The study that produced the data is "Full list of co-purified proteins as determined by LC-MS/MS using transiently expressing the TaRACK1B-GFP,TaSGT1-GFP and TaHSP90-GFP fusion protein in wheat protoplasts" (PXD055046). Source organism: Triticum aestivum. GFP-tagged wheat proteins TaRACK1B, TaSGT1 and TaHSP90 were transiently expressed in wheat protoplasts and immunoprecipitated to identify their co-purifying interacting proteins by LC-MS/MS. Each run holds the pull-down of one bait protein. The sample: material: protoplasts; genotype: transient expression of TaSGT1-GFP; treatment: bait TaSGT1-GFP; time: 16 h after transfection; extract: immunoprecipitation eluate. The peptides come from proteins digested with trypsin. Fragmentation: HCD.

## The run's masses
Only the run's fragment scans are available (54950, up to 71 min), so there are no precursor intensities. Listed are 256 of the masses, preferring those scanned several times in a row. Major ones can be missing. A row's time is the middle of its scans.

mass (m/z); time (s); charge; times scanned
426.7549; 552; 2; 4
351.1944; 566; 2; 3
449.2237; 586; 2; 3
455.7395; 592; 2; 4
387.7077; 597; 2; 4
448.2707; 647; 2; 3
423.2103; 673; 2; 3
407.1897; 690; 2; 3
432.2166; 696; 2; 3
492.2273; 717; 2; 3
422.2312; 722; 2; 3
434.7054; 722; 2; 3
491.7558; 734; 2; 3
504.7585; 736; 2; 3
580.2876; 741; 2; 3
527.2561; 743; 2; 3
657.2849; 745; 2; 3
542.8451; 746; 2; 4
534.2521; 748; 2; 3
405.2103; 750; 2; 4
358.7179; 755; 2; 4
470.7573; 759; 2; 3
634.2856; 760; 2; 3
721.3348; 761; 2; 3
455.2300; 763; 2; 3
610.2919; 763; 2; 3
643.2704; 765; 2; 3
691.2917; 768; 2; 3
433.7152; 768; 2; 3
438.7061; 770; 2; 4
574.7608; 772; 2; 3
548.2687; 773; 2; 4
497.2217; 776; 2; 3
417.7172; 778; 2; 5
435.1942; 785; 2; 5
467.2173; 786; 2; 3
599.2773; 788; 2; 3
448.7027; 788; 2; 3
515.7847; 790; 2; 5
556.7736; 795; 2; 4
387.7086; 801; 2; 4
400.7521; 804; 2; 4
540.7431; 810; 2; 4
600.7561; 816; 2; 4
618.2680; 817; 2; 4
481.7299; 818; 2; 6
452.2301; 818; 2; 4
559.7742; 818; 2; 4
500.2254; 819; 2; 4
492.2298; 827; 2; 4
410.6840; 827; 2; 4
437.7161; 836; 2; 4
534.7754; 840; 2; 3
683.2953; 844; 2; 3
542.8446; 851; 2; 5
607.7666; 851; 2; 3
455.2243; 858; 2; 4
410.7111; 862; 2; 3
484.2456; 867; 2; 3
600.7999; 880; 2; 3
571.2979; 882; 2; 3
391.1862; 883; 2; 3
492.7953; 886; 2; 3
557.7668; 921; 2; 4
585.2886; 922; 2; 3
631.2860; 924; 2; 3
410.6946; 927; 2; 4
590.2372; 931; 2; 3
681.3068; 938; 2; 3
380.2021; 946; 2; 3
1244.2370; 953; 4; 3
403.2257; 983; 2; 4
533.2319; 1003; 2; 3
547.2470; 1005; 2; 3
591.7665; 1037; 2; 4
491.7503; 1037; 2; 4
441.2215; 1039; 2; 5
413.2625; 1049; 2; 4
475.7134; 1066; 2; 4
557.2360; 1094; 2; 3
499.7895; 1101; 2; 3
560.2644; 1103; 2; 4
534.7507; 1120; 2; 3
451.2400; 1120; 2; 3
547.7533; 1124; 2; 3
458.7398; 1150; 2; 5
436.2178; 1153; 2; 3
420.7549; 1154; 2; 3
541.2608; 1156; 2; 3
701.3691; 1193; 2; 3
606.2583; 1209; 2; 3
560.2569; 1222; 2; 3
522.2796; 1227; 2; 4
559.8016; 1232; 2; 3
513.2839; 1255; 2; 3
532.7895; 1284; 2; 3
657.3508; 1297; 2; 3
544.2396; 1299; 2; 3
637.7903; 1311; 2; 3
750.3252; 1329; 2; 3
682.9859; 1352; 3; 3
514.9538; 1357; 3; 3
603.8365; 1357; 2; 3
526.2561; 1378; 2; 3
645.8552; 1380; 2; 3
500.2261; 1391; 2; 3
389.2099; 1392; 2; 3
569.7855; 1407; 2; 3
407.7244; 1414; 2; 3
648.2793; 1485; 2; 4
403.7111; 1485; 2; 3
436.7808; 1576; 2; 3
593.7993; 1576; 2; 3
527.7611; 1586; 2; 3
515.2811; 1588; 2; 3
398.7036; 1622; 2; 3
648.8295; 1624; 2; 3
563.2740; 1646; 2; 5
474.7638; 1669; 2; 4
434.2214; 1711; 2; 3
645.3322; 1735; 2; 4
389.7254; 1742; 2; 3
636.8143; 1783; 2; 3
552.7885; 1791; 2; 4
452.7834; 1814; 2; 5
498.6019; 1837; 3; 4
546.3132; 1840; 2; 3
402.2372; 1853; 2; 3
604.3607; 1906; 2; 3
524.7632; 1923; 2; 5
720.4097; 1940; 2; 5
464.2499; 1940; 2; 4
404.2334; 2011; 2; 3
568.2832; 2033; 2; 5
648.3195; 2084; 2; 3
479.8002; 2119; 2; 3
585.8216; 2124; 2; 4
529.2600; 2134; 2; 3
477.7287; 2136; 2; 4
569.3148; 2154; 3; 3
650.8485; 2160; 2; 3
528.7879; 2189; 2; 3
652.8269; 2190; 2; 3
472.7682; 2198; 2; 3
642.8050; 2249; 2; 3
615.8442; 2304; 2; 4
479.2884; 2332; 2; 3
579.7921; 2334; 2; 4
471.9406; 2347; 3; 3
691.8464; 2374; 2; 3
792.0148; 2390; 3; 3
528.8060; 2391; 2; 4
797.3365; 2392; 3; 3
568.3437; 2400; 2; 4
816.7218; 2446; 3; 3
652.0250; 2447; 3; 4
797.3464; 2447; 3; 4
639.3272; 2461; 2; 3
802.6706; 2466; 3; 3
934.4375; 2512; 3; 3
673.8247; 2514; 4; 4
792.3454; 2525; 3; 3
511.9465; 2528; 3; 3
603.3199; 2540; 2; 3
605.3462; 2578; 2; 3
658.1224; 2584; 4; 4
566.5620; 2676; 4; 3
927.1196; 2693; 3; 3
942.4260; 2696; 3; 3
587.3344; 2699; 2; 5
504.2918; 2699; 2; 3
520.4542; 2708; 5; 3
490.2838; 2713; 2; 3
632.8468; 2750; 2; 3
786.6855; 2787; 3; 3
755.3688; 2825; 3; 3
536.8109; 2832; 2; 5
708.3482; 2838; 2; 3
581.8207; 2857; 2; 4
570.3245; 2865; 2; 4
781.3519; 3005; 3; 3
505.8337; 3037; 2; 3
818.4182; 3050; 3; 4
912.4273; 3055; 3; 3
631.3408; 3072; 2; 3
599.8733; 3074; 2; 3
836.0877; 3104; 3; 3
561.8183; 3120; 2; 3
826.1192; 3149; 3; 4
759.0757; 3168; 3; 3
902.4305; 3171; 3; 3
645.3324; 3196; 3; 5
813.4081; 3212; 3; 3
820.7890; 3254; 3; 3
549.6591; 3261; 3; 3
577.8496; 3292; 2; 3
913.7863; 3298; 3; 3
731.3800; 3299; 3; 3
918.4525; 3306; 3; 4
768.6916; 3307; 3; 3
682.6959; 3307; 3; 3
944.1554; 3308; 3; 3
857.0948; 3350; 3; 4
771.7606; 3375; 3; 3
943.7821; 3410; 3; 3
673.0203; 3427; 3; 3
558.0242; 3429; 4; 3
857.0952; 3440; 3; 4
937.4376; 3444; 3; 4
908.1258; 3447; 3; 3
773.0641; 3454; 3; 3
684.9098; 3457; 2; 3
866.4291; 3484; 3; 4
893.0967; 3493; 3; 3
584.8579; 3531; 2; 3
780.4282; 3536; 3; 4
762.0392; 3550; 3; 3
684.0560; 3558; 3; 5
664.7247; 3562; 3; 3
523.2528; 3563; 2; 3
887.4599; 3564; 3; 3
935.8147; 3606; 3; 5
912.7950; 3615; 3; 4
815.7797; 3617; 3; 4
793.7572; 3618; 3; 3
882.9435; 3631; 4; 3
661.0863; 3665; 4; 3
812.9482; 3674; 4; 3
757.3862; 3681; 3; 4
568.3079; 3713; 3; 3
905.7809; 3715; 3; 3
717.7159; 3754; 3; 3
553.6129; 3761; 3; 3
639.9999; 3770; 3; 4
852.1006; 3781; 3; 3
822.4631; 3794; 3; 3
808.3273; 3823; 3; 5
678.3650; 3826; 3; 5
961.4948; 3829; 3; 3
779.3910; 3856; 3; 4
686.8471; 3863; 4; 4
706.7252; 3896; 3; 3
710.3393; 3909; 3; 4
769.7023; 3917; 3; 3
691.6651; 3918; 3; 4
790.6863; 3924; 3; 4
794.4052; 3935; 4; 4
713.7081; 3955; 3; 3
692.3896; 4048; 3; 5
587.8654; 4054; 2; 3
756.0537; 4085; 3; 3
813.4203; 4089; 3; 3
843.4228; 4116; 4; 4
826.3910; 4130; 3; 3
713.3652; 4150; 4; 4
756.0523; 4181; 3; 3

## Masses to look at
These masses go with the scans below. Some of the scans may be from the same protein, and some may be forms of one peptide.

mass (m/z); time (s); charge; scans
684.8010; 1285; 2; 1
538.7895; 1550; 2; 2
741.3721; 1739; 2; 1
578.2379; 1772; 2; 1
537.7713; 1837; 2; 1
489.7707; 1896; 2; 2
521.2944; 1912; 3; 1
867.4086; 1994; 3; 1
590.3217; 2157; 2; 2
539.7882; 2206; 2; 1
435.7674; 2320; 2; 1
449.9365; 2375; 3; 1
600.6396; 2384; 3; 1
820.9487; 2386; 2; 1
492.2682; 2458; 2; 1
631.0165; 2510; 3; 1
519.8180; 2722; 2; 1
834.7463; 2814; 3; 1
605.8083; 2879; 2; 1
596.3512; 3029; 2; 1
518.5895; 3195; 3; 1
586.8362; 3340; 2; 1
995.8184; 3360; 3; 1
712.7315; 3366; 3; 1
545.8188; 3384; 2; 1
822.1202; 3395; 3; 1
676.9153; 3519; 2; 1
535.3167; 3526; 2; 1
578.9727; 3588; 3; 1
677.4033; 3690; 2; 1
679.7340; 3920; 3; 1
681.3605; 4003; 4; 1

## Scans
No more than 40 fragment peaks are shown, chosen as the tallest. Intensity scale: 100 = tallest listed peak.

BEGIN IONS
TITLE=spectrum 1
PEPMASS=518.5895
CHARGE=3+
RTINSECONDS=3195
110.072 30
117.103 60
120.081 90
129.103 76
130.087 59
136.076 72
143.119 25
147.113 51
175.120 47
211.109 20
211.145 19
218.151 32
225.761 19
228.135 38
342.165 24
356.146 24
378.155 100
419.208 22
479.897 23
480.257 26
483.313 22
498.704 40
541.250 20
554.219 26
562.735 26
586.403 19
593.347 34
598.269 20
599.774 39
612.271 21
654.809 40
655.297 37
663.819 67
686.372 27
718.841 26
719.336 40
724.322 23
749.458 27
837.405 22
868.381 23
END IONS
Best match: VQGAVFDLPEEIAK with a calcium ion in place of two protons (+37.947 Da) (unlocalised) (confidence 0.40)
Annotated peaks: 120.081 is Imm-F; 129.103 is y(1)-18; 663.819 is y(12)(2+); 130.087 is y(1)-17; 147.113 is y(1); 654.809 is y(12)-18(2+); 719.336 is y(13)-17(2+); 228.135 is b(2); 218.151 is y(2); 718.841 is y(13)-18(2+); 724.322 is y(6); 419.208 is y(7)(2+); 837.405 is y(7); 541.250 is y(9)-18(2+); 211.109 is b(2)-17; 211.145 is int LP

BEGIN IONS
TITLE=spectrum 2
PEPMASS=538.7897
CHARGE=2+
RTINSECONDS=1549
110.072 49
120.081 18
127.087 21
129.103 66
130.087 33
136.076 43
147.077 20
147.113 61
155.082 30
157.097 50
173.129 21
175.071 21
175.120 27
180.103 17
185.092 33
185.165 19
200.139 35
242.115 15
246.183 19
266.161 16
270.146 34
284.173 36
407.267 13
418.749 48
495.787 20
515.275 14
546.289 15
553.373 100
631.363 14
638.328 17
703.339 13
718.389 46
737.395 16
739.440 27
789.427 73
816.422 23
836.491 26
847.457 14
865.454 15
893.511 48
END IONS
Best match: SSIASFSLHK (confidence 0.99)
Annotated peaks: 789.427 is y(7); 129.103 is y(1)-18; 147.113 is y(1); 110.072 is Imm-H; 718.389 is y(6); 284.173 is y(2); 270.146 is b(3)-18; 130.087 is y(1)-17; 175.071 is b(2); 147.077 is a(2); 120.081 is Imm-F; 266.161 is y(2)-18; 631.363 is y(5)

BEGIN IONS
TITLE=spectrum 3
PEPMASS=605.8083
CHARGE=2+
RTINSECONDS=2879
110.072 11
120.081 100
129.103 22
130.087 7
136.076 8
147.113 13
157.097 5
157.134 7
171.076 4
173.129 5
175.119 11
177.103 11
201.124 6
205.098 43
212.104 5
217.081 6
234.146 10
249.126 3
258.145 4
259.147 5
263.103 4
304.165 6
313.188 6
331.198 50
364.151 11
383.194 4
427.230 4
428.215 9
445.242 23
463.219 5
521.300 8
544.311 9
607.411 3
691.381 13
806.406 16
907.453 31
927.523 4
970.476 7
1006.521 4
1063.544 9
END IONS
Best match: FGVTDFVNPSK (confidence 0.99)
Annotated peaks: 120.081 is Imm-F; 331.198 is y(3); 205.098 is b(2); 907.453 is y(8); 445.242 is y(4); 129.103 is y(1)-18; 806.406 is y(7); 691.381 is y(6); 147.113 is y(1); 177.103 is a(2); 364.151 is int TDF; 234.146 is y(2); 1063.544 is y(10); 544.311 is y(5); 428.215 is y(4)-17; 130.087 is y(1)-17; 201.124 is int VT; 313.188 is y(3)-18; 304.165 is b(3); 217.081 is int TD; 463.219 is int VTDF; 173.129 is int VT-28; 157.097 is int GV; 212.104 is int NP; 427.230 is y(4)-18; 258.145 is int GVT; 1006.521 is y(9); 263.103 is int DF

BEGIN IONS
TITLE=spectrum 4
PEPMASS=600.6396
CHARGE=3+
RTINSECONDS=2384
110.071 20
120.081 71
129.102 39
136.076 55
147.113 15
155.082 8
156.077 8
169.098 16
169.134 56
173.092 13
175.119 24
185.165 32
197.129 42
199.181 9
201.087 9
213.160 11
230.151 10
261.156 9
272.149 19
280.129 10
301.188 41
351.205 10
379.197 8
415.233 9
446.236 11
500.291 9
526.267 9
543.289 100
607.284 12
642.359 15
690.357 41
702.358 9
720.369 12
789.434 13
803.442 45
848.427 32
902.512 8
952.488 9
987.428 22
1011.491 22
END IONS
Best match: GVHPESIQYFVPAAER (confidence 0.99)
Annotated peaks: 543.289 is y(5); 120.081 is Imm-F; 169.134 is int VP-28; 136.076 is Imm-Y; 197.129 is int VP; 129.102 is a(2); 848.427 is b(8); 175.119 is y(1); 1011.491 is b(9); 110.071 is Imm-H; 272.149 is y(5)(2+); 169.098 is int PA; 642.359 is y(6); 789.434 is y(7); 720.369 is b(7); 607.284 is b(6); 446.236 is y(4); 952.488 is y(8); 702.358 is b(7)-18; 526.267 is y(5)-17
Likely also present: EAPVIGAFNPGK, 2+, precursor 600.32. Ions: 147.113 is y(1); 201.087 is b(2); 301.188 is y(3); 415.233 is y(4); 690.357 is y(7); 803.442 is y(8); 902.512 is y(9)

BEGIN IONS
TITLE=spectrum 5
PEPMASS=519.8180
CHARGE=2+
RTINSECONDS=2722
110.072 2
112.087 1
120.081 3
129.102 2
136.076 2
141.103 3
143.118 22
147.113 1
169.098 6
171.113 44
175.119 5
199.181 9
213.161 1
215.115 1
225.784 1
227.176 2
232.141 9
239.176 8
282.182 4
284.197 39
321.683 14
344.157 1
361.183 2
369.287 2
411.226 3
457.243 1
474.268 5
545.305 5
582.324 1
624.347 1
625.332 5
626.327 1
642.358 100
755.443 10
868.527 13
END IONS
Best match: AVLIPALEGR (confidence 0.99)
Annotated peaks: 642.358 is y(6); 171.113 is b(2); 284.197 is b(3); 143.118 is a(2); 321.683 is y(6)(2+); 868.527 is y(8); 755.443 is y(7); 232.141 is y(2); 199.181 is int LI-28; 169.098 is int PA; 545.305 is y(5); 625.332 is y(6)-17; 474.268 is y(4); 175.119 is y(1); 282.182 is int IPA; 411.226 is int PALE; 141.103 is int PA-28; 227.176 is int LI; 361.183 is y(3); 215.115 is y(2)-17; 624.347 is y(6)-18; 457.243 is y(4)-17; 344.157 is y(3)-17; 213.161 is int VL; 112.087 is Imm-R-17

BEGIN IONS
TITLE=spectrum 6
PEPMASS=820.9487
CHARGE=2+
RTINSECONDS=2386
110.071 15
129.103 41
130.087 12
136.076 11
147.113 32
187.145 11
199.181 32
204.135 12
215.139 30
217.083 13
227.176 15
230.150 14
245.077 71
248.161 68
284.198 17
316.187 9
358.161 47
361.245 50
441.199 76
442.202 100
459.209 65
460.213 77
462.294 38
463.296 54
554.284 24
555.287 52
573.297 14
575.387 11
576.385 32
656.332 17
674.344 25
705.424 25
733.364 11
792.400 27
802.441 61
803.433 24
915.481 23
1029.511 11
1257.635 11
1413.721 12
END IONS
Best match: IIGVDLNPDKEELGK as its M+1 isotope (confidence 0.90)
Annotated peaks: 129.103 is y(1)-18; 147.113 is y(1); 199.181 is a(2); 915.481 is y(8); 284.198 is b(3); 227.176 is b(2); 204.135 is y(2); 130.087 is y(1)-17; 1413.721 is y(13); 1257.635 is y(11)

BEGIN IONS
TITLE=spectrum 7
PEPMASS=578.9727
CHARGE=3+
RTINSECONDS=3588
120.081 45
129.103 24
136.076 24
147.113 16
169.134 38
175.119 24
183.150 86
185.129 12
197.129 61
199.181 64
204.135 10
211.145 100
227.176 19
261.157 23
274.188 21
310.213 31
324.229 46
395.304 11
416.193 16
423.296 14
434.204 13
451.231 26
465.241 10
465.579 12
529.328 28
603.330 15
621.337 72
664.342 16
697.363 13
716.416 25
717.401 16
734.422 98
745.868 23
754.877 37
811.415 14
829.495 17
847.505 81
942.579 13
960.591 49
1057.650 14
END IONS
Best match: LIDMIESHHTNLRR (confidence 0.85)
Annotated peaks: 199.181 is a(2); 754.877 is y(12)(2+); 175.119 is y(1); 745.868 is y(12)-18(2+); 227.176 is b(2); 811.415 is y(13)(2+); 697.363 is y(11)(2+); 465.579 is y(11)(3+) 13C; 465.241 is y(11)(3+)

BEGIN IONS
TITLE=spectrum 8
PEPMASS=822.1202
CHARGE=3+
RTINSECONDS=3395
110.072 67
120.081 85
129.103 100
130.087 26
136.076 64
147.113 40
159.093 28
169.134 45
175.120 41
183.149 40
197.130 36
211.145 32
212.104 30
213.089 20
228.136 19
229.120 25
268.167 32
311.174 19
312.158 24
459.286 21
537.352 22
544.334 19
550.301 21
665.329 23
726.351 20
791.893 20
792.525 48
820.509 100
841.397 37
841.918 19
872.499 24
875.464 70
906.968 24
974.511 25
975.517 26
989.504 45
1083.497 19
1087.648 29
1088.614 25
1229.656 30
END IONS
Best match: RPLGIPSVPVAAGM[+15.9949]INPLDFQQK (confidence 0.90)
Annotated peaks: 129.103 is y(1)-18; 820.509 is b(8); 120.081 is Imm-F; 875.464 is y(7); 989.504 is y(8); 175.120 is b(3)-18(2+); 147.113 is y(1); 268.167 is int PLG; 1087.648 is b(11); 130.087 is y(1)-17; 906.968 is y(17)-18(2+); 665.329 is y(5); 537.352 is b(5); 550.301 is y(4); 459.286 is b(9)(2+); 544.334 is b(11)(2+)

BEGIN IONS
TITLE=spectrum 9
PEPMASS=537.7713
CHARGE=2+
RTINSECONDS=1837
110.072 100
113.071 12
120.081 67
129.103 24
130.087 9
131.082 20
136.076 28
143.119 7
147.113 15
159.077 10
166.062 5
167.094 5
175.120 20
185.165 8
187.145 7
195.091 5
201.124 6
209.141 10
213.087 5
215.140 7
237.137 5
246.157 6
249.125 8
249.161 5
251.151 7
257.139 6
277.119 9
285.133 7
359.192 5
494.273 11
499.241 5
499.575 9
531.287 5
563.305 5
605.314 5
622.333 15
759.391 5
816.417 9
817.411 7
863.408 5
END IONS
Best match: HFGLFNPDK (confidence 0.90)
Annotated peaks: 110.072 is Imm-H; 120.081 is Imm-F; 129.103 is y(1)-18; 147.113 is y(1); 130.087 is y(1)-17; 285.133 is b(2); 257.139 is a(2); 213.087 is int PD; 359.192 is y(3)

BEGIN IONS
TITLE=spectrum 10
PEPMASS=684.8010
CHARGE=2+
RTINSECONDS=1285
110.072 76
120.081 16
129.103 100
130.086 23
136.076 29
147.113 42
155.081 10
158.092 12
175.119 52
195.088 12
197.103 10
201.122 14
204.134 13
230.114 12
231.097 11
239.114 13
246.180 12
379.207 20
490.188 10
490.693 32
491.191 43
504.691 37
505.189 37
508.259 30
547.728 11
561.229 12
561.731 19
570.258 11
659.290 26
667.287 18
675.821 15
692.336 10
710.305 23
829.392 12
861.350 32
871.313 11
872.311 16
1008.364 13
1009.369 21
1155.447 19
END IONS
Best match: GRGSWDSDEGFR (confidence 0.80)
Annotated peaks: 175.119 is y(1); 861.350 is b(8); 508.259 is y(4); 659.290 is b(6); 710.305 is y(6); 379.207 is y(3); 120.081 is Imm-F; 158.092 is y(1)-17; 197.103 is b(2)-17

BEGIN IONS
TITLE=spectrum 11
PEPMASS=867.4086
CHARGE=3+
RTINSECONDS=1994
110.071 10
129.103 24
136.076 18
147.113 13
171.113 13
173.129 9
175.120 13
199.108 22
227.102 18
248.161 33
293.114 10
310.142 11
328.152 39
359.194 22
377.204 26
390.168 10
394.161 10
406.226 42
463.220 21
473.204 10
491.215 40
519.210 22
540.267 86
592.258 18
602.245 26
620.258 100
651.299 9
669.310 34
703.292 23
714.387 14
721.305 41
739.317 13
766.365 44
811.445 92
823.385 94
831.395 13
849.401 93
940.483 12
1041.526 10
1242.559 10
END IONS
Best match: SISPHYLADEEESTTEPPQSVQR (confidence 0.90)
Annotated peaks: 811.445 is y(7); 406.226 is y(7)(2+); 136.076 is Imm-Y; 714.387 is y(6); 175.120 is y(1); 940.483 is y(8); 110.071 is Imm-H; 1242.559 is b(11); 1041.526 is y(9); 173.129 is a(2)

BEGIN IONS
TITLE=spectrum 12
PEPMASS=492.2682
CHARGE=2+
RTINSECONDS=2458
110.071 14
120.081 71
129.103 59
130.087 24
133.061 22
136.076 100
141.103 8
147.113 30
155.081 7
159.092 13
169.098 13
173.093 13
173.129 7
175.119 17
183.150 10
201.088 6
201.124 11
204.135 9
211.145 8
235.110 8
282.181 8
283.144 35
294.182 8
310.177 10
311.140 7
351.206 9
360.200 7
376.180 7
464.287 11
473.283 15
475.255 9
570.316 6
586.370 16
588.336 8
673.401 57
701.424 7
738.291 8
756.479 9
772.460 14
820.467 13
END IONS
Best match: YFSLLANR (confidence 0.98)
Annotated peaks: 136.076 is Imm-Y; 120.081 is Imm-F; 673.401 is y(6); 283.144 is a(2); 175.119 is y(1); 586.370 is y(5); 473.283 is y(4); 820.467 is y(7); 201.124 is int SL; 235.110 is int FS; 173.129 is int SL-28; 311.140 is b(2); 360.200 is y(3)

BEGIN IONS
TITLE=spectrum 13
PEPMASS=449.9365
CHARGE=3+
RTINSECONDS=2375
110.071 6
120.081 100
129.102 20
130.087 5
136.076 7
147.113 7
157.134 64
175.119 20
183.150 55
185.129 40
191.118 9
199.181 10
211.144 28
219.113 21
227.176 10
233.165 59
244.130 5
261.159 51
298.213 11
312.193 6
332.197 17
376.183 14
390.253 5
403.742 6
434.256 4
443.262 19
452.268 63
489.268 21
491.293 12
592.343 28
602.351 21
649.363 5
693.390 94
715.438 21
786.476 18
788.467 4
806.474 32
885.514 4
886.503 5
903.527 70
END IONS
Best match: LFAIPLTTTSKR (confidence 0.99)
Annotated peaks: 120.081 is Imm-F; 693.390 is y(6); 903.527 is y(8); 157.134 is int AI-28; 452.268 is y(8)(2+); 233.165 is a(2); 183.150 is int IP-28; 261.159 is b(2); 185.129 is int AI; 806.474 is y(7); 211.144 is int IP; 592.343 is y(5); 219.113 is int FA; 175.119 is y(1); 443.262 is y(8)-18(2+); 332.197 is b(3); 491.293 is y(4); 191.118 is int FA-28; 312.193 is int PLT; 403.742 is y(7)(2+); 886.503 is y(8)-17; 788.467 is y(7)-18; 885.514 is y(8)-18

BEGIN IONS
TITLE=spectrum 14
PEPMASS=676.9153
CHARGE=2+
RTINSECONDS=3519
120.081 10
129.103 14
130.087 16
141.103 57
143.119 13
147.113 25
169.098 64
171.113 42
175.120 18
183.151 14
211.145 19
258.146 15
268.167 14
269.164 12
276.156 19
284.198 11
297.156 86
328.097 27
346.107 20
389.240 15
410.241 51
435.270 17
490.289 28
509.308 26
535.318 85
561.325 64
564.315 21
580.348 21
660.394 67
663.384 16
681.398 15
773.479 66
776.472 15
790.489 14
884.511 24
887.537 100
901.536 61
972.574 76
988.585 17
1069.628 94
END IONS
Best match: LGLPAQLVATLEK (confidence 0.90)
Annotated peaks: 1069.628 is y(10); 297.156 is int PAQ; 535.318 is y(10)(2+); 972.574 is y(9); 660.394 is y(6); 773.479 is y(7); 561.325 is y(5); 169.098 is int PA; 901.536 is y(8); 141.103 is int PA-28; 410.241 is int LPAQ; 171.113 is b(2); 490.289 is y(4); 509.308 is int PAQLV; 147.113 is y(1); 884.511 is y(8)-17; 580.348 is b(6); 211.145 is int LP; 276.156 is y(2); 130.087 is y(1)-17; 389.240 is y(3); 258.146 is y(2)-18; 268.167 is int GLP; 183.151 is int LP-28; 129.103 is y(1)-18; 143.119 is a(2); 284.198 is b(3)
Likely also present: ESM[+15.9949]TPLLEFLR, 2+, precursor 676.35. Ions: 175.120 is y(1); 435.270 is y(3); 564.315 is y(4); 790.489 is y(6); 887.537 is y(7); 988.585 is y(8)

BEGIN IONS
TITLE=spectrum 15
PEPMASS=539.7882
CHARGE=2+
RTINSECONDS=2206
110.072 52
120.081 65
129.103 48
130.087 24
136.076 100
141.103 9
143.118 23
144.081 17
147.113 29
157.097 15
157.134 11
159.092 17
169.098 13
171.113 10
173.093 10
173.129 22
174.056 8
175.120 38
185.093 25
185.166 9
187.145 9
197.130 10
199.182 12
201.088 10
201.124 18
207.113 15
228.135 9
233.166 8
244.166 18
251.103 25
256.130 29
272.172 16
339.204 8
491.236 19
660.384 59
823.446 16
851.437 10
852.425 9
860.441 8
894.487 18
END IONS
Best match: SPAYPIQFR (confidence 0.65)
Annotated peaks: 136.076 is Imm-Y; 120.081 is Imm-F; 660.384 is y(5); 175.120 is y(1); 256.130 is b(3); 185.093 is b(2); 894.487 is y(7); 823.446 is y(6); 157.097 is a(2); 169.098 is int PA; 141.103 is int PA-28; 228.135 is a(3); 339.204 is int PIQ

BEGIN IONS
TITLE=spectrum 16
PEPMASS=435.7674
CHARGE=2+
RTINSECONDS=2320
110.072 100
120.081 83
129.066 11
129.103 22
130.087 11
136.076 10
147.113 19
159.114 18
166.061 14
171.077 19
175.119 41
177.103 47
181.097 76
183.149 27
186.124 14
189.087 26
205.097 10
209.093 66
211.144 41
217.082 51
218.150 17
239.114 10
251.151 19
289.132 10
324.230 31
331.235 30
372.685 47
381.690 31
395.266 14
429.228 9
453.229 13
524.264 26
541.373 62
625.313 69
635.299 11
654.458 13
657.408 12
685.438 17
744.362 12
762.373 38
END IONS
Best match: TDIPILAK (confidence 0.99)
Annotated peaks: 541.373 is y(5); 217.082 is b(2); 331.235 is y(3); 189.087 is a(2); 129.103 is y(1)-18; 147.113 is y(1); 218.150 is y(2); 654.458 is y(6); 130.087 is y(1)-17

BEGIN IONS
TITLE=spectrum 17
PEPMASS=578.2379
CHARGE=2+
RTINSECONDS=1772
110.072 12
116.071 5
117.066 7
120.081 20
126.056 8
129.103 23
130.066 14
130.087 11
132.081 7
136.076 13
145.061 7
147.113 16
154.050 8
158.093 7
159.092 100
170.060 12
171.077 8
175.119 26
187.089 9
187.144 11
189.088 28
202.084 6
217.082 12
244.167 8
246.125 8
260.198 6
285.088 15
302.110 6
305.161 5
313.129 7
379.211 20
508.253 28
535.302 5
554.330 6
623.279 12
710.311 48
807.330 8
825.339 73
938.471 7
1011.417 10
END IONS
Best match: GSWDSDEGFR (confidence 0.99)
Annotated peaks: 159.092 is Imm-W; 825.339 is y(7); 710.311 is y(6); 508.253 is y(4); 175.119 is y(1); 120.081 is Imm-F; 379.211 is y(3); 623.279 is y(5); 1011.417 is y(8); 807.330 is y(7)-18; 313.129 is b(3)-18; 117.066 is a(2); 145.061 is b(2); 158.093 is y(1)-17; 305.161 is y(2)-17

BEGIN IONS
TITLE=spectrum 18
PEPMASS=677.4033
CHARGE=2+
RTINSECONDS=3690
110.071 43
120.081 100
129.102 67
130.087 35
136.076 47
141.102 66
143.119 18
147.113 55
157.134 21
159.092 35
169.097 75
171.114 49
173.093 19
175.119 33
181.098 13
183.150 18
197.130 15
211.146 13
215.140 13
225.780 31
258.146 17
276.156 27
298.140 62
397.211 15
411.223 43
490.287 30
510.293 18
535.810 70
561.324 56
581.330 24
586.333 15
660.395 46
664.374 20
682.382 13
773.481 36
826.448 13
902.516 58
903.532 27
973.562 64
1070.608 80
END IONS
Relative to scan 14, this peptide measures about 0.98 Da heavier. Recurring here: that scan's b(2), y(1), y(2), y(4), y(5), y(6) and y(7). Moved by the same mass, divided by the ion's charge: that scan's b(6) to 581.330, y(8) to 902.516, y(9) to 973.562, y(10) to 1070.608, y(10)(2+) to 535.810.
Best match: LGLPAQ[+0.9840]LVATLEK (confidence 0.99)
Annotated peaks: 1070.608 is y(10); 169.097 is int PA; 535.810 is y(10)(2+); 129.102 is y(1)-18; 141.102 is int PA-28; 973.562 is y(9); 298.140 is int PAQ[+0.9840]; 902.516 is y(8); 561.324 is y(5); 147.113 is y(1); 171.114 is b(2); 660.395 is y(6); 411.223 is int LPAQ[+0.9840]; 773.481 is y(7); 130.087 is y(1)-17; 490.287 is y(4); 276.156 is y(2); 581.330 is b(6); 173.093 is int AT; 143.119 is a(2); 183.150 is int LP-28; 510.293 is int PAQ[+0.9840]LV; 258.146 is y(2)-18; 197.130 is int TL-18; 211.146 is int LP; 215.140 is int TL

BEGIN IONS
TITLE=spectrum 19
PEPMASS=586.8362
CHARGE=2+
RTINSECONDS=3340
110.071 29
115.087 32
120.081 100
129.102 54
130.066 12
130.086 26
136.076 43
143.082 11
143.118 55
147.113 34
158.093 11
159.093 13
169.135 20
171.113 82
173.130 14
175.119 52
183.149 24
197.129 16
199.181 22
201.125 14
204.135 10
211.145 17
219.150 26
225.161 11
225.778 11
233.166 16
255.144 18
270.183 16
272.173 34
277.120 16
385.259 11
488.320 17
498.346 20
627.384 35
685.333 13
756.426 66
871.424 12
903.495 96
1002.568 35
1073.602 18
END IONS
Best match: VAVFEELLPR (confidence 0.99)
Annotated peaks: 120.081 is Imm-F; 903.495 is y(7); 171.113 is b(2); 756.426 is y(6); 143.118 is a(2); 175.119 is y(1); 1002.568 is y(8); 627.384 is y(5); 272.173 is y(2); 183.149 is int LP-28; 498.346 is y(4); 1073.602 is y(9); 255.144 is y(2)-17; 211.145 is int LP; 270.183 is b(3); 277.120 is int FE; 158.093 is y(1)-17; 385.259 is y(3)

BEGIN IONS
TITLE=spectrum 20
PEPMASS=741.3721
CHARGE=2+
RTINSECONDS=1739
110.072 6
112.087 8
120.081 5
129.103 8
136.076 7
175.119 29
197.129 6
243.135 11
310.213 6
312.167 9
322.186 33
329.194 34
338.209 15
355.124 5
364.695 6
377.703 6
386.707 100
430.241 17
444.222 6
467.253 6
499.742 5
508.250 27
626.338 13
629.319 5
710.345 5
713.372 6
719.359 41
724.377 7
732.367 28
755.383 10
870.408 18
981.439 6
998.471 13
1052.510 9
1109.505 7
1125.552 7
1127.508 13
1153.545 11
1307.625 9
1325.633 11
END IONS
Best match: [-17.0265]-QIIEQDEGRTPGR (confidence 0.99)
Annotated peaks: 386.707 is y(7)(2+); 329.194 is y(3); 322.186 is y(6)(2+); 175.119 is y(1); 732.367 is precursor-18(2+); 508.250 is y(9)(2+); 870.408 is y(8)-17; 430.241 is y(4); 338.209 is b(3); 626.338 is y(6)-17; 1127.508 is y(10)-17; 998.471 is y(9)-17; 243.135 is int IE; 1153.545 is b(10); 755.383 is y(7)-17; 312.167 is y(3)-17; 1052.510 is b(9); 1307.625 is b(12); 112.087 is Imm-R-17; 1125.552 is a(10); 310.213 is a(3); 377.703 is y(7)-18(2+); 444.222 is y(8)(2+); 197.129 is a(2); 467.253 is b(4); 499.742 is y(9)-17(2+); 629.319 is y(11)(2+)

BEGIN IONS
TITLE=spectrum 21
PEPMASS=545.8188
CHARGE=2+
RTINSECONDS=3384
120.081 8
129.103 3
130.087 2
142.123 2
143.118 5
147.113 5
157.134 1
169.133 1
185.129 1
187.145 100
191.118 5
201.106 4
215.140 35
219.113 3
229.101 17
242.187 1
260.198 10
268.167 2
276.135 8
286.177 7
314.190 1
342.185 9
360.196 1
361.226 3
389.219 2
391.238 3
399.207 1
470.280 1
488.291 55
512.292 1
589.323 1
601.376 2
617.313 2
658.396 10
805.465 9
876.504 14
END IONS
Best match: TLAFGIPMIK (confidence 0.99)
Annotated peaks: 187.145 is a(2); 488.291 is y(4); 215.140 is b(2); 229.101 is int PM; 876.504 is y(8); 260.198 is y(2); 658.396 is y(6); 805.465 is y(7); 342.185 is int IPM; 276.135 is int AFG; 120.081 is Imm-F; 286.177 is b(3); 191.118 is int AF-28; 147.113 is y(1); 201.106 is int PM-28; 219.113 is int AF; 129.103 is y(1)-18; 391.238 is y(3); 130.087 is y(1)-17; 268.167 is b(3)-18; 601.376 is y(5); 389.219 is int LAFG; 185.129 is int LA; 470.280 is y(4)-18; 157.134 is int LA-28; 242.187 is y(2)-18; 399.207 is int GIPM

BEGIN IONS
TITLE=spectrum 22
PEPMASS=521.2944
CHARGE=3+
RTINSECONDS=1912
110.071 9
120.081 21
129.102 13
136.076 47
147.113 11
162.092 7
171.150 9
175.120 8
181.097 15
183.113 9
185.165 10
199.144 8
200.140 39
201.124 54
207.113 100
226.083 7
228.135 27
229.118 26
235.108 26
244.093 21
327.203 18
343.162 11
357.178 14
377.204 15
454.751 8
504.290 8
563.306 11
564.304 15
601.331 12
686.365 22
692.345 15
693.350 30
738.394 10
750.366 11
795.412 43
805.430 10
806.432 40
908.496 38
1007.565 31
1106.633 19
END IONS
Best match: not identified

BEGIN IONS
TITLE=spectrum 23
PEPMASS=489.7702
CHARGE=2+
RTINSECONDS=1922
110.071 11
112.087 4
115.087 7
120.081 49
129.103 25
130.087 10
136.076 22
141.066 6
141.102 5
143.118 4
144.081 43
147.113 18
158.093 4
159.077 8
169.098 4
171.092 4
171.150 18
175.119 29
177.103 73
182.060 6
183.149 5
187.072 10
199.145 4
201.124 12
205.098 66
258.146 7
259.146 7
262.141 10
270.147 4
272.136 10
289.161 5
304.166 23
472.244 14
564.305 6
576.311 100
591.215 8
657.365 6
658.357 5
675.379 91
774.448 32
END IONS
Best match: GFVVSSLNR (confidence 0.85)
Annotated peaks: 576.311 is y(5); 675.379 is y(6); 177.103 is a(2); 205.098 is b(2); 120.081 is Imm-F; 774.448 is y(7); 175.119 is y(1); 304.166 is b(3); 171.150 is int VV-28; 201.124 is int SL; 272.136 is y(2)-17; 657.365 is y(6)-18; 658.357 is y(6)-17; 289.161 is y(2); 112.087 is Imm-R-17; 158.093 is y(1)-17; 199.145 is int VV

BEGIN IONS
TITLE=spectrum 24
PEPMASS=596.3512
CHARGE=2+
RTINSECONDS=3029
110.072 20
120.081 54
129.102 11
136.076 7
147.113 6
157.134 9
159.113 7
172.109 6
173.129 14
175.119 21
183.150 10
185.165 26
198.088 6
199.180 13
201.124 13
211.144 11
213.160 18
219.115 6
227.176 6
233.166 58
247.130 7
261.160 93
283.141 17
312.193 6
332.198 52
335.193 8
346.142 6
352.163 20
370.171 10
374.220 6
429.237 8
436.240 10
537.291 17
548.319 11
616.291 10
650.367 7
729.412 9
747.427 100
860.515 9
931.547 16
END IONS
Relative to scan 13, the neutral mass is about 156.10 Da lighter. Shared peaks include that scan's b(2) and b(3). Shifted by that mass: that scan's y(4) to 335.193 (y(3) here), y(5) to 436.240 (y(4) here), y(6) to 537.291 (y(5) here), y(7) to 650.367 (y(6) here), y(8) to 747.427 (y(7) here).
Best match: LFAIPLTTTSK (confidence 0.99)
Annotated peaks: 747.427 is y(7); 261.160 is b(2); 233.166 is a(2); 120.081 is Imm-F; 332.198 is b(3); 537.291 is y(5); 931.547 is y(9); 129.102 is y(1)-18; 211.144 is int IP; 436.240 is y(4); 183.150 is int IP-28; 729.412 is y(7)-18; 860.515 is y(8); 335.193 is y(3); 650.367 is y(6); 374.220 is y(7)(2+); 219.115 is int FA; 147.113 is y(1); 312.193 is int PLT

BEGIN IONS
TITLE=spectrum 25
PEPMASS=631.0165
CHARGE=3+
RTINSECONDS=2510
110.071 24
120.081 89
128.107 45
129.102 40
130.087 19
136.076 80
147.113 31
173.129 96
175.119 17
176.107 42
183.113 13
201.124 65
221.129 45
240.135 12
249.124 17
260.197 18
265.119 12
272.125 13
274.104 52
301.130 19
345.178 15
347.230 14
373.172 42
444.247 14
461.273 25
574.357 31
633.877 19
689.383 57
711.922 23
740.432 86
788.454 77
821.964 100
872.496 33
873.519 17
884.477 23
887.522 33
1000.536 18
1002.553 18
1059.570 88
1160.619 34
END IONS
Best match: FTYGGVILRPGFIHGTR (confidence 0.90)
Annotated peaks: 821.964 is y(15)(2+); 120.081 is Imm-F; 740.432 is y(14)(2+); 136.076 is Imm-Y; 221.129 is a(2); 872.496 is y(16)(2+); 110.071 is Imm-H; 884.477 is y(8); 711.922 is y(13)(2+); 633.877 is y(11)(2+); 249.124 is b(2); 175.119 is y(1)

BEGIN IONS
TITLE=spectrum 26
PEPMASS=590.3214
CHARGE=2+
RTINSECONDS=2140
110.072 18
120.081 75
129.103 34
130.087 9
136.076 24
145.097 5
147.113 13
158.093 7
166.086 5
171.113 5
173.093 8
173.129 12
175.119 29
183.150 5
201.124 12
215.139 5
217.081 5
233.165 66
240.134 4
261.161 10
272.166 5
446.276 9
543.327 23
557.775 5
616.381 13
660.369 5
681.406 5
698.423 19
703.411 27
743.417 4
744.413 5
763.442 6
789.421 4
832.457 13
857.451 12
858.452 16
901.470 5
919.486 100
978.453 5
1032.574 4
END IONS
Best match: FISESGLTAVR (confidence 0.99)
Annotated peaks: 919.486 is y(9); 120.081 is Imm-F; 233.165 is a(2); 175.119 is y(1); 703.411 is y(7); 832.457 is y(8); 616.381 is y(6); 201.124 is int IS; 173.129 is int IS-28; 261.161 is b(2); 446.276 is y(4); 173.093 is int TA; 158.093 is y(1)-17; 901.470 is y(9)-18; 145.097 is int TA-28; 217.081 is int SE; 171.113 is int GL; 215.139 is int LT; 1032.574 is y(10)

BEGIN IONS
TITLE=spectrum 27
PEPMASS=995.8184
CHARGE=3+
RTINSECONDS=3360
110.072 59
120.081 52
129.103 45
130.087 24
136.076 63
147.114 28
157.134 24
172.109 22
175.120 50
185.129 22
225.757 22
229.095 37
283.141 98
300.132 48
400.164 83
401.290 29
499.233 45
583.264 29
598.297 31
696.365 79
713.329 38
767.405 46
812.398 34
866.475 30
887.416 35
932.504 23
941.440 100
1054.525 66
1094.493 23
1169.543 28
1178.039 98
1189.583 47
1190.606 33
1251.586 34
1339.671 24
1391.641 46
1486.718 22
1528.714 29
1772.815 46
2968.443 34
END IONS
Best match: DFHVVDVELPGQYFTDQEVAPDHTVK (confidence 0.99)
Annotated peaks: 941.440 is b(8); 283.141 is int PGQ; 400.164 is b(3); 696.365 is y(6); 1054.525 is b(9); 136.076 is Imm-Y; 110.072 is Imm-H; 120.081 is Imm-F; 767.405 is y(7); 129.103 is y(1)-18; 499.233 is b(4); 713.329 is b(6); 812.398 is b(7); 1251.586 is b(22)(2+); 1190.606 is b(11)-18; 598.297 is b(5); 866.475 is y(8); 147.114 is y(1); 1339.671 is y(12); 130.087 is y(1)-17; 1486.718 is y(13)

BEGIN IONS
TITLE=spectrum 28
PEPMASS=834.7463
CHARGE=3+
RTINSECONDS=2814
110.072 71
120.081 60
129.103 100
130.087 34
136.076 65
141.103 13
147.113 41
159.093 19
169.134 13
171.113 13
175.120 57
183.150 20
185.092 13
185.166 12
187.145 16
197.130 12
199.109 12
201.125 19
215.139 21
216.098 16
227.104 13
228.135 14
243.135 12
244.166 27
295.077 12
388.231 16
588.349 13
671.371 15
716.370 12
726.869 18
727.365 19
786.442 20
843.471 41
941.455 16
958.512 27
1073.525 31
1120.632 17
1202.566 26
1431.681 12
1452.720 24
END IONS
Best match: GTSQVEGVVTLTQEDDGPTTVNVR (confidence 0.90)
Annotated peaks: 175.120 is y(1); 843.471 is y(8); 1073.525 is y(10); 1202.566 is y(11); 786.442 is y(7); 388.231 is y(3); 941.455 is b(10)-17; 588.349 is y(5); 1431.681 is y(13)

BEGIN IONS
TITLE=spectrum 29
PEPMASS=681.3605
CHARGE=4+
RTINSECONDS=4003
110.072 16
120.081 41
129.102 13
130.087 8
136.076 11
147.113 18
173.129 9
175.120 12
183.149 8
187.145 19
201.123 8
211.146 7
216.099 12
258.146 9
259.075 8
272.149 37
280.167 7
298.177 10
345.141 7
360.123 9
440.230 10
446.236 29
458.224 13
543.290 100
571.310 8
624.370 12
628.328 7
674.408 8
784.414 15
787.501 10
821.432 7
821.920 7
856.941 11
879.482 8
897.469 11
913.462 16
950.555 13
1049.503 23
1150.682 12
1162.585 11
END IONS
Best match: LSQELGPTALASALAHLSGFSQPPSSR (confidence 0.90)
Annotated peaks: 543.290 is y(5); 120.081 is Imm-F; 272.149 is y(5)(2+); 446.236 is y(4); 1049.503 is y(10); 110.072 is Imm-H; 458.224 is b(4); 216.099 is int SQ; 175.120 is y(1); 856.941 is y(17)(2+); 897.469 is b(9); 1162.585 is y(11); 173.129 is a(2); 258.146 is int LSG; 201.123 is b(2); 571.310 is b(5); 628.328 is b(6); 821.432 is y(16)(2+); 345.141 is int SQE

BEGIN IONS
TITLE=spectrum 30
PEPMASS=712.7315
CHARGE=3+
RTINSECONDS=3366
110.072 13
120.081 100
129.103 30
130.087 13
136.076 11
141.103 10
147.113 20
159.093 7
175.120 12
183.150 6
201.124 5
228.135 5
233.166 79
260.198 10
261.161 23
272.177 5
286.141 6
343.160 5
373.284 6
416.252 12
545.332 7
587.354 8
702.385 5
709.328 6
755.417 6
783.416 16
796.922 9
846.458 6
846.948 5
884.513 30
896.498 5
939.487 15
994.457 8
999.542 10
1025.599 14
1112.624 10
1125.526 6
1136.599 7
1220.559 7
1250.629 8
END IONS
Best match: ARDAALNAIQSPLLDIGIER (confidence 0.90)
Annotated peaks: 783.416 is b(8); 1025.599 is y(9); 175.120 is y(1); 1112.624 is y(10); 587.354 is y(5); 755.417 is a(8); 896.498 is b(9); 702.385 is y(6)

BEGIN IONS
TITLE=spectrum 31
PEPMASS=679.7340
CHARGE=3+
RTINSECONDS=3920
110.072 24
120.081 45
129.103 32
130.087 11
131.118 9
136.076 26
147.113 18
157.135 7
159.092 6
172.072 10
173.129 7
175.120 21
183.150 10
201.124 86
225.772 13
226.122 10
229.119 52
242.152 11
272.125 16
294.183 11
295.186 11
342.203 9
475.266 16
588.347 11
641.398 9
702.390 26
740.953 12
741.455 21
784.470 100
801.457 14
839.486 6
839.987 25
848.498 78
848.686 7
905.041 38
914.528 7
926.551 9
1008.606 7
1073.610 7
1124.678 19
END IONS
Best match: DLLQSSLRPILVNLAQTR (confidence 0.99)
Annotated peaks: 784.470 is y(14)(2+); 201.124 is a(2); 848.498 is y(15)(2+); 229.119 is b(2); 905.041 is y(16)(2+); 702.390 is y(6); 839.987 is y(15)-17(2+); 175.120 is y(1); 741.455 is y(13)(2+) 13C; 1124.678 is y(10); 475.266 is y(4); 801.457 is y(7); 740.953 is y(13)(2+); 242.152 is int LQ; 588.347 is y(5); 342.203 is b(3); 839.486 is y(15)-18(2+)

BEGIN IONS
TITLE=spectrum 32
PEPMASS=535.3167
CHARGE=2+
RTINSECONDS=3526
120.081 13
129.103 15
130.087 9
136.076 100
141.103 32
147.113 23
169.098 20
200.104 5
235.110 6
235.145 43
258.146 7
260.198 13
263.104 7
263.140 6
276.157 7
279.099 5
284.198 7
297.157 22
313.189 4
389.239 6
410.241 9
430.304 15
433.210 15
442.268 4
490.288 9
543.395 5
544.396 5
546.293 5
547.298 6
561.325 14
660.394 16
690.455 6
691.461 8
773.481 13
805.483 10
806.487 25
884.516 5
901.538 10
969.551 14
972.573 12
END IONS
Relative to scan 14, this peptide measures about 283.20 Da lighter. Recurring here: scan 14's y(2), y(3), y(4), y(5), y(6), y(7), y(8) and y(9). Moved by the same mass: that scan's b(6) to 297.157 (b(3) here).
Best match: PAQLVATLEK (confidence 0.99)
Annotated peaks: 141.103 is a(2); 147.113 is y(1); 297.157 is b(3); 169.098 is b(2); 660.394 is y(6); 129.103 is y(1)-18; 561.325 is y(5); 773.481 is y(7); 972.573 is y(9); 901.538 is y(8); 490.288 is y(4); 130.087 is y(1)-17; 410.241 is b(4); 258.146 is y(2)-18; 276.157 is y(2); 284.198 is int LVA; 389.239 is y(3); 884.516 is y(8)-17; 442.268 is y(8)-18(2+); 313.189 is int AQL

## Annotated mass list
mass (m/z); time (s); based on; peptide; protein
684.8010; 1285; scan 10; GRGSWDSDEGFR (uncertain); RNA helicase (A0A3B6LVM9), if the peptide is right
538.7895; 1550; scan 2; SSIASFSLHK; rpoC2
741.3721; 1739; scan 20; [-17.0265]-QIIEQDEGRTPGR; RNA helicase (A0A3B6LVM9)
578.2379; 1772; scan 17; GSWDSDEGFR; RNA helicase (A0A3B6LVM9)
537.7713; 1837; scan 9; HFGLFNPDK; Glucan endo-1,3-beta-D-glucosidase (A0A9R1FBW0)
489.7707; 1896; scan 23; GFVVSSLNR; NAD(P)-binding domain-containing protein (A0A3B6LKF2)
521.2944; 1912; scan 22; no label; -
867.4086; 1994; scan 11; SISPHYLADEEESTTEPPQSVQR; Uncharacterized protein (A0A3B6AUE0)
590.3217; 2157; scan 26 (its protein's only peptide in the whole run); FISESGLTAVR; Mannan endo-1,4-beta-mannosidase (A0A9R1KRG8) (rests on one peptide)
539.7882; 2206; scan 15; SPAYPIQFR (uncertain); Glucan endo-1,3-beta-D-glucosidase (A0A9R1FBW0), if the peptide is right
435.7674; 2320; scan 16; TDIPILAK; Enoyl reductase (ER) domain-containing protein (A0A3B6JPW9)
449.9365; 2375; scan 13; LFAIPLTTTSKR; RNA helicase (A0A3B6LVM9)
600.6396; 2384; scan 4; GVHPESIQYFVPAAER; RNA helicase (A0A3B6LVM9)
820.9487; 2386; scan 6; IIGVDLNPDKEELGK as its M+1 isotope; Enoyl reductase (ER) domain-containing protein (A0A3B6JPW9)
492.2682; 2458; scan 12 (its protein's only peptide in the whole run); YFSLLANR; DYW domain-containing protein (A0A9R1F1R7) (rests on one peptide)
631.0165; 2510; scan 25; FTYGGVILRPGFIHGTR; NAD(P)-binding domain-containing protein (A0A3B6LKF2)
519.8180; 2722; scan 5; AVLIPALEGR; RNA helicase (A0A3B6LVM9)
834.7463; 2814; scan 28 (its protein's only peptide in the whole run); GTSQVEGVVTLTQEDDGPTTVNVR; superoxide dismutase (A0A0N7F130) (rests on one peptide)
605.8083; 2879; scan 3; FGVTDFVNPSK; Enoyl reductase (ER) domain-containing protein (A0A3B6JPW9)
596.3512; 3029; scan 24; LFAIPLTTTSK; RNA helicase (A0A3B6LVM9)
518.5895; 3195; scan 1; VQGAVFDLPEEIAK + a calcium ion in place of two protons (+37.947 Da) (site open) (only a guess); RNA helicase (A0A3B6LVM9), if the peptide is right
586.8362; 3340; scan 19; VAVFEELLPR; Uncharacterized protein (A0A3B6AUE0)
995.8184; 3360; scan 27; DFHVVDVELPGQYFTDQEVAPDHTVK; Uncharacterized protein (A0A3B6AUE0)
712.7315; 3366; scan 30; ARDAALNAIQSPLLDIGIER; -
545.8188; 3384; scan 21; TLAFGIPMIK; RNA helicase (A0A3B6LVM9)
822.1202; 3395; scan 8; RPLGIPSVPVAAGM[+15.9949]INPLDFQQK; Uncharacterized protein (A0A3B6AUE0)
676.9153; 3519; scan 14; LGLPAQLVATLEK; RNA helicase (A0A3B6LVM9)
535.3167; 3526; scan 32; PAQLVATLEK; RNA helicase (A0A3B6LVM9)
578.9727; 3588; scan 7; LIDMIESHHTNLRR; -
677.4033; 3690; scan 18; LGLPAQ[+0.9840]LVATLEK; RNA helicase (A0A3B6LVM9)
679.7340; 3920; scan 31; DLLQSSLRPILVNLAQTR; Uncharacterized protein (A0A3B6AUE0)
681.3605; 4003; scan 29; LSQELGPTALASALAHLSGFSQPPSSR; RNA helicase (A0A3B6LVM9)

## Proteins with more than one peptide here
- Scans 3, 6 and 16: 3 peptides of Enoyl reductase (ER) domain-containing protein (LOC123098728, A0A3B6JPW9). These scans cover residues 226-240, 242-252 and 334-341 of its 387 residues.
- Scans 4, 5, 13, 14, 17, 18, 20, 21, 24, 29 and 32: 10 peptides of RNA helicase (A0A3B6LVM9). These scans cover residues 101-113, 125-134, 147-169, 319-330, 490-532 and 662-671 of its 804 residues. Scans 1 and 10 may belong here too.
- Scans 8, 11, 19, 27 and 31: 5 peptides of Uncharacterized protein (LOC123187740, A0A3B6AUE0). These scans cover residues 1112-1121, 1397-1414, 3474-3499, 3791-3813 and 3827-3849 of its 3875 residues.
- Scans 23 and 25: 2 peptides of NAD(P)-binding domain-containing protein (LOC123111523, A0A3B6LKF2). These scans cover residues 89-97 and 203-219 of its 294 residues.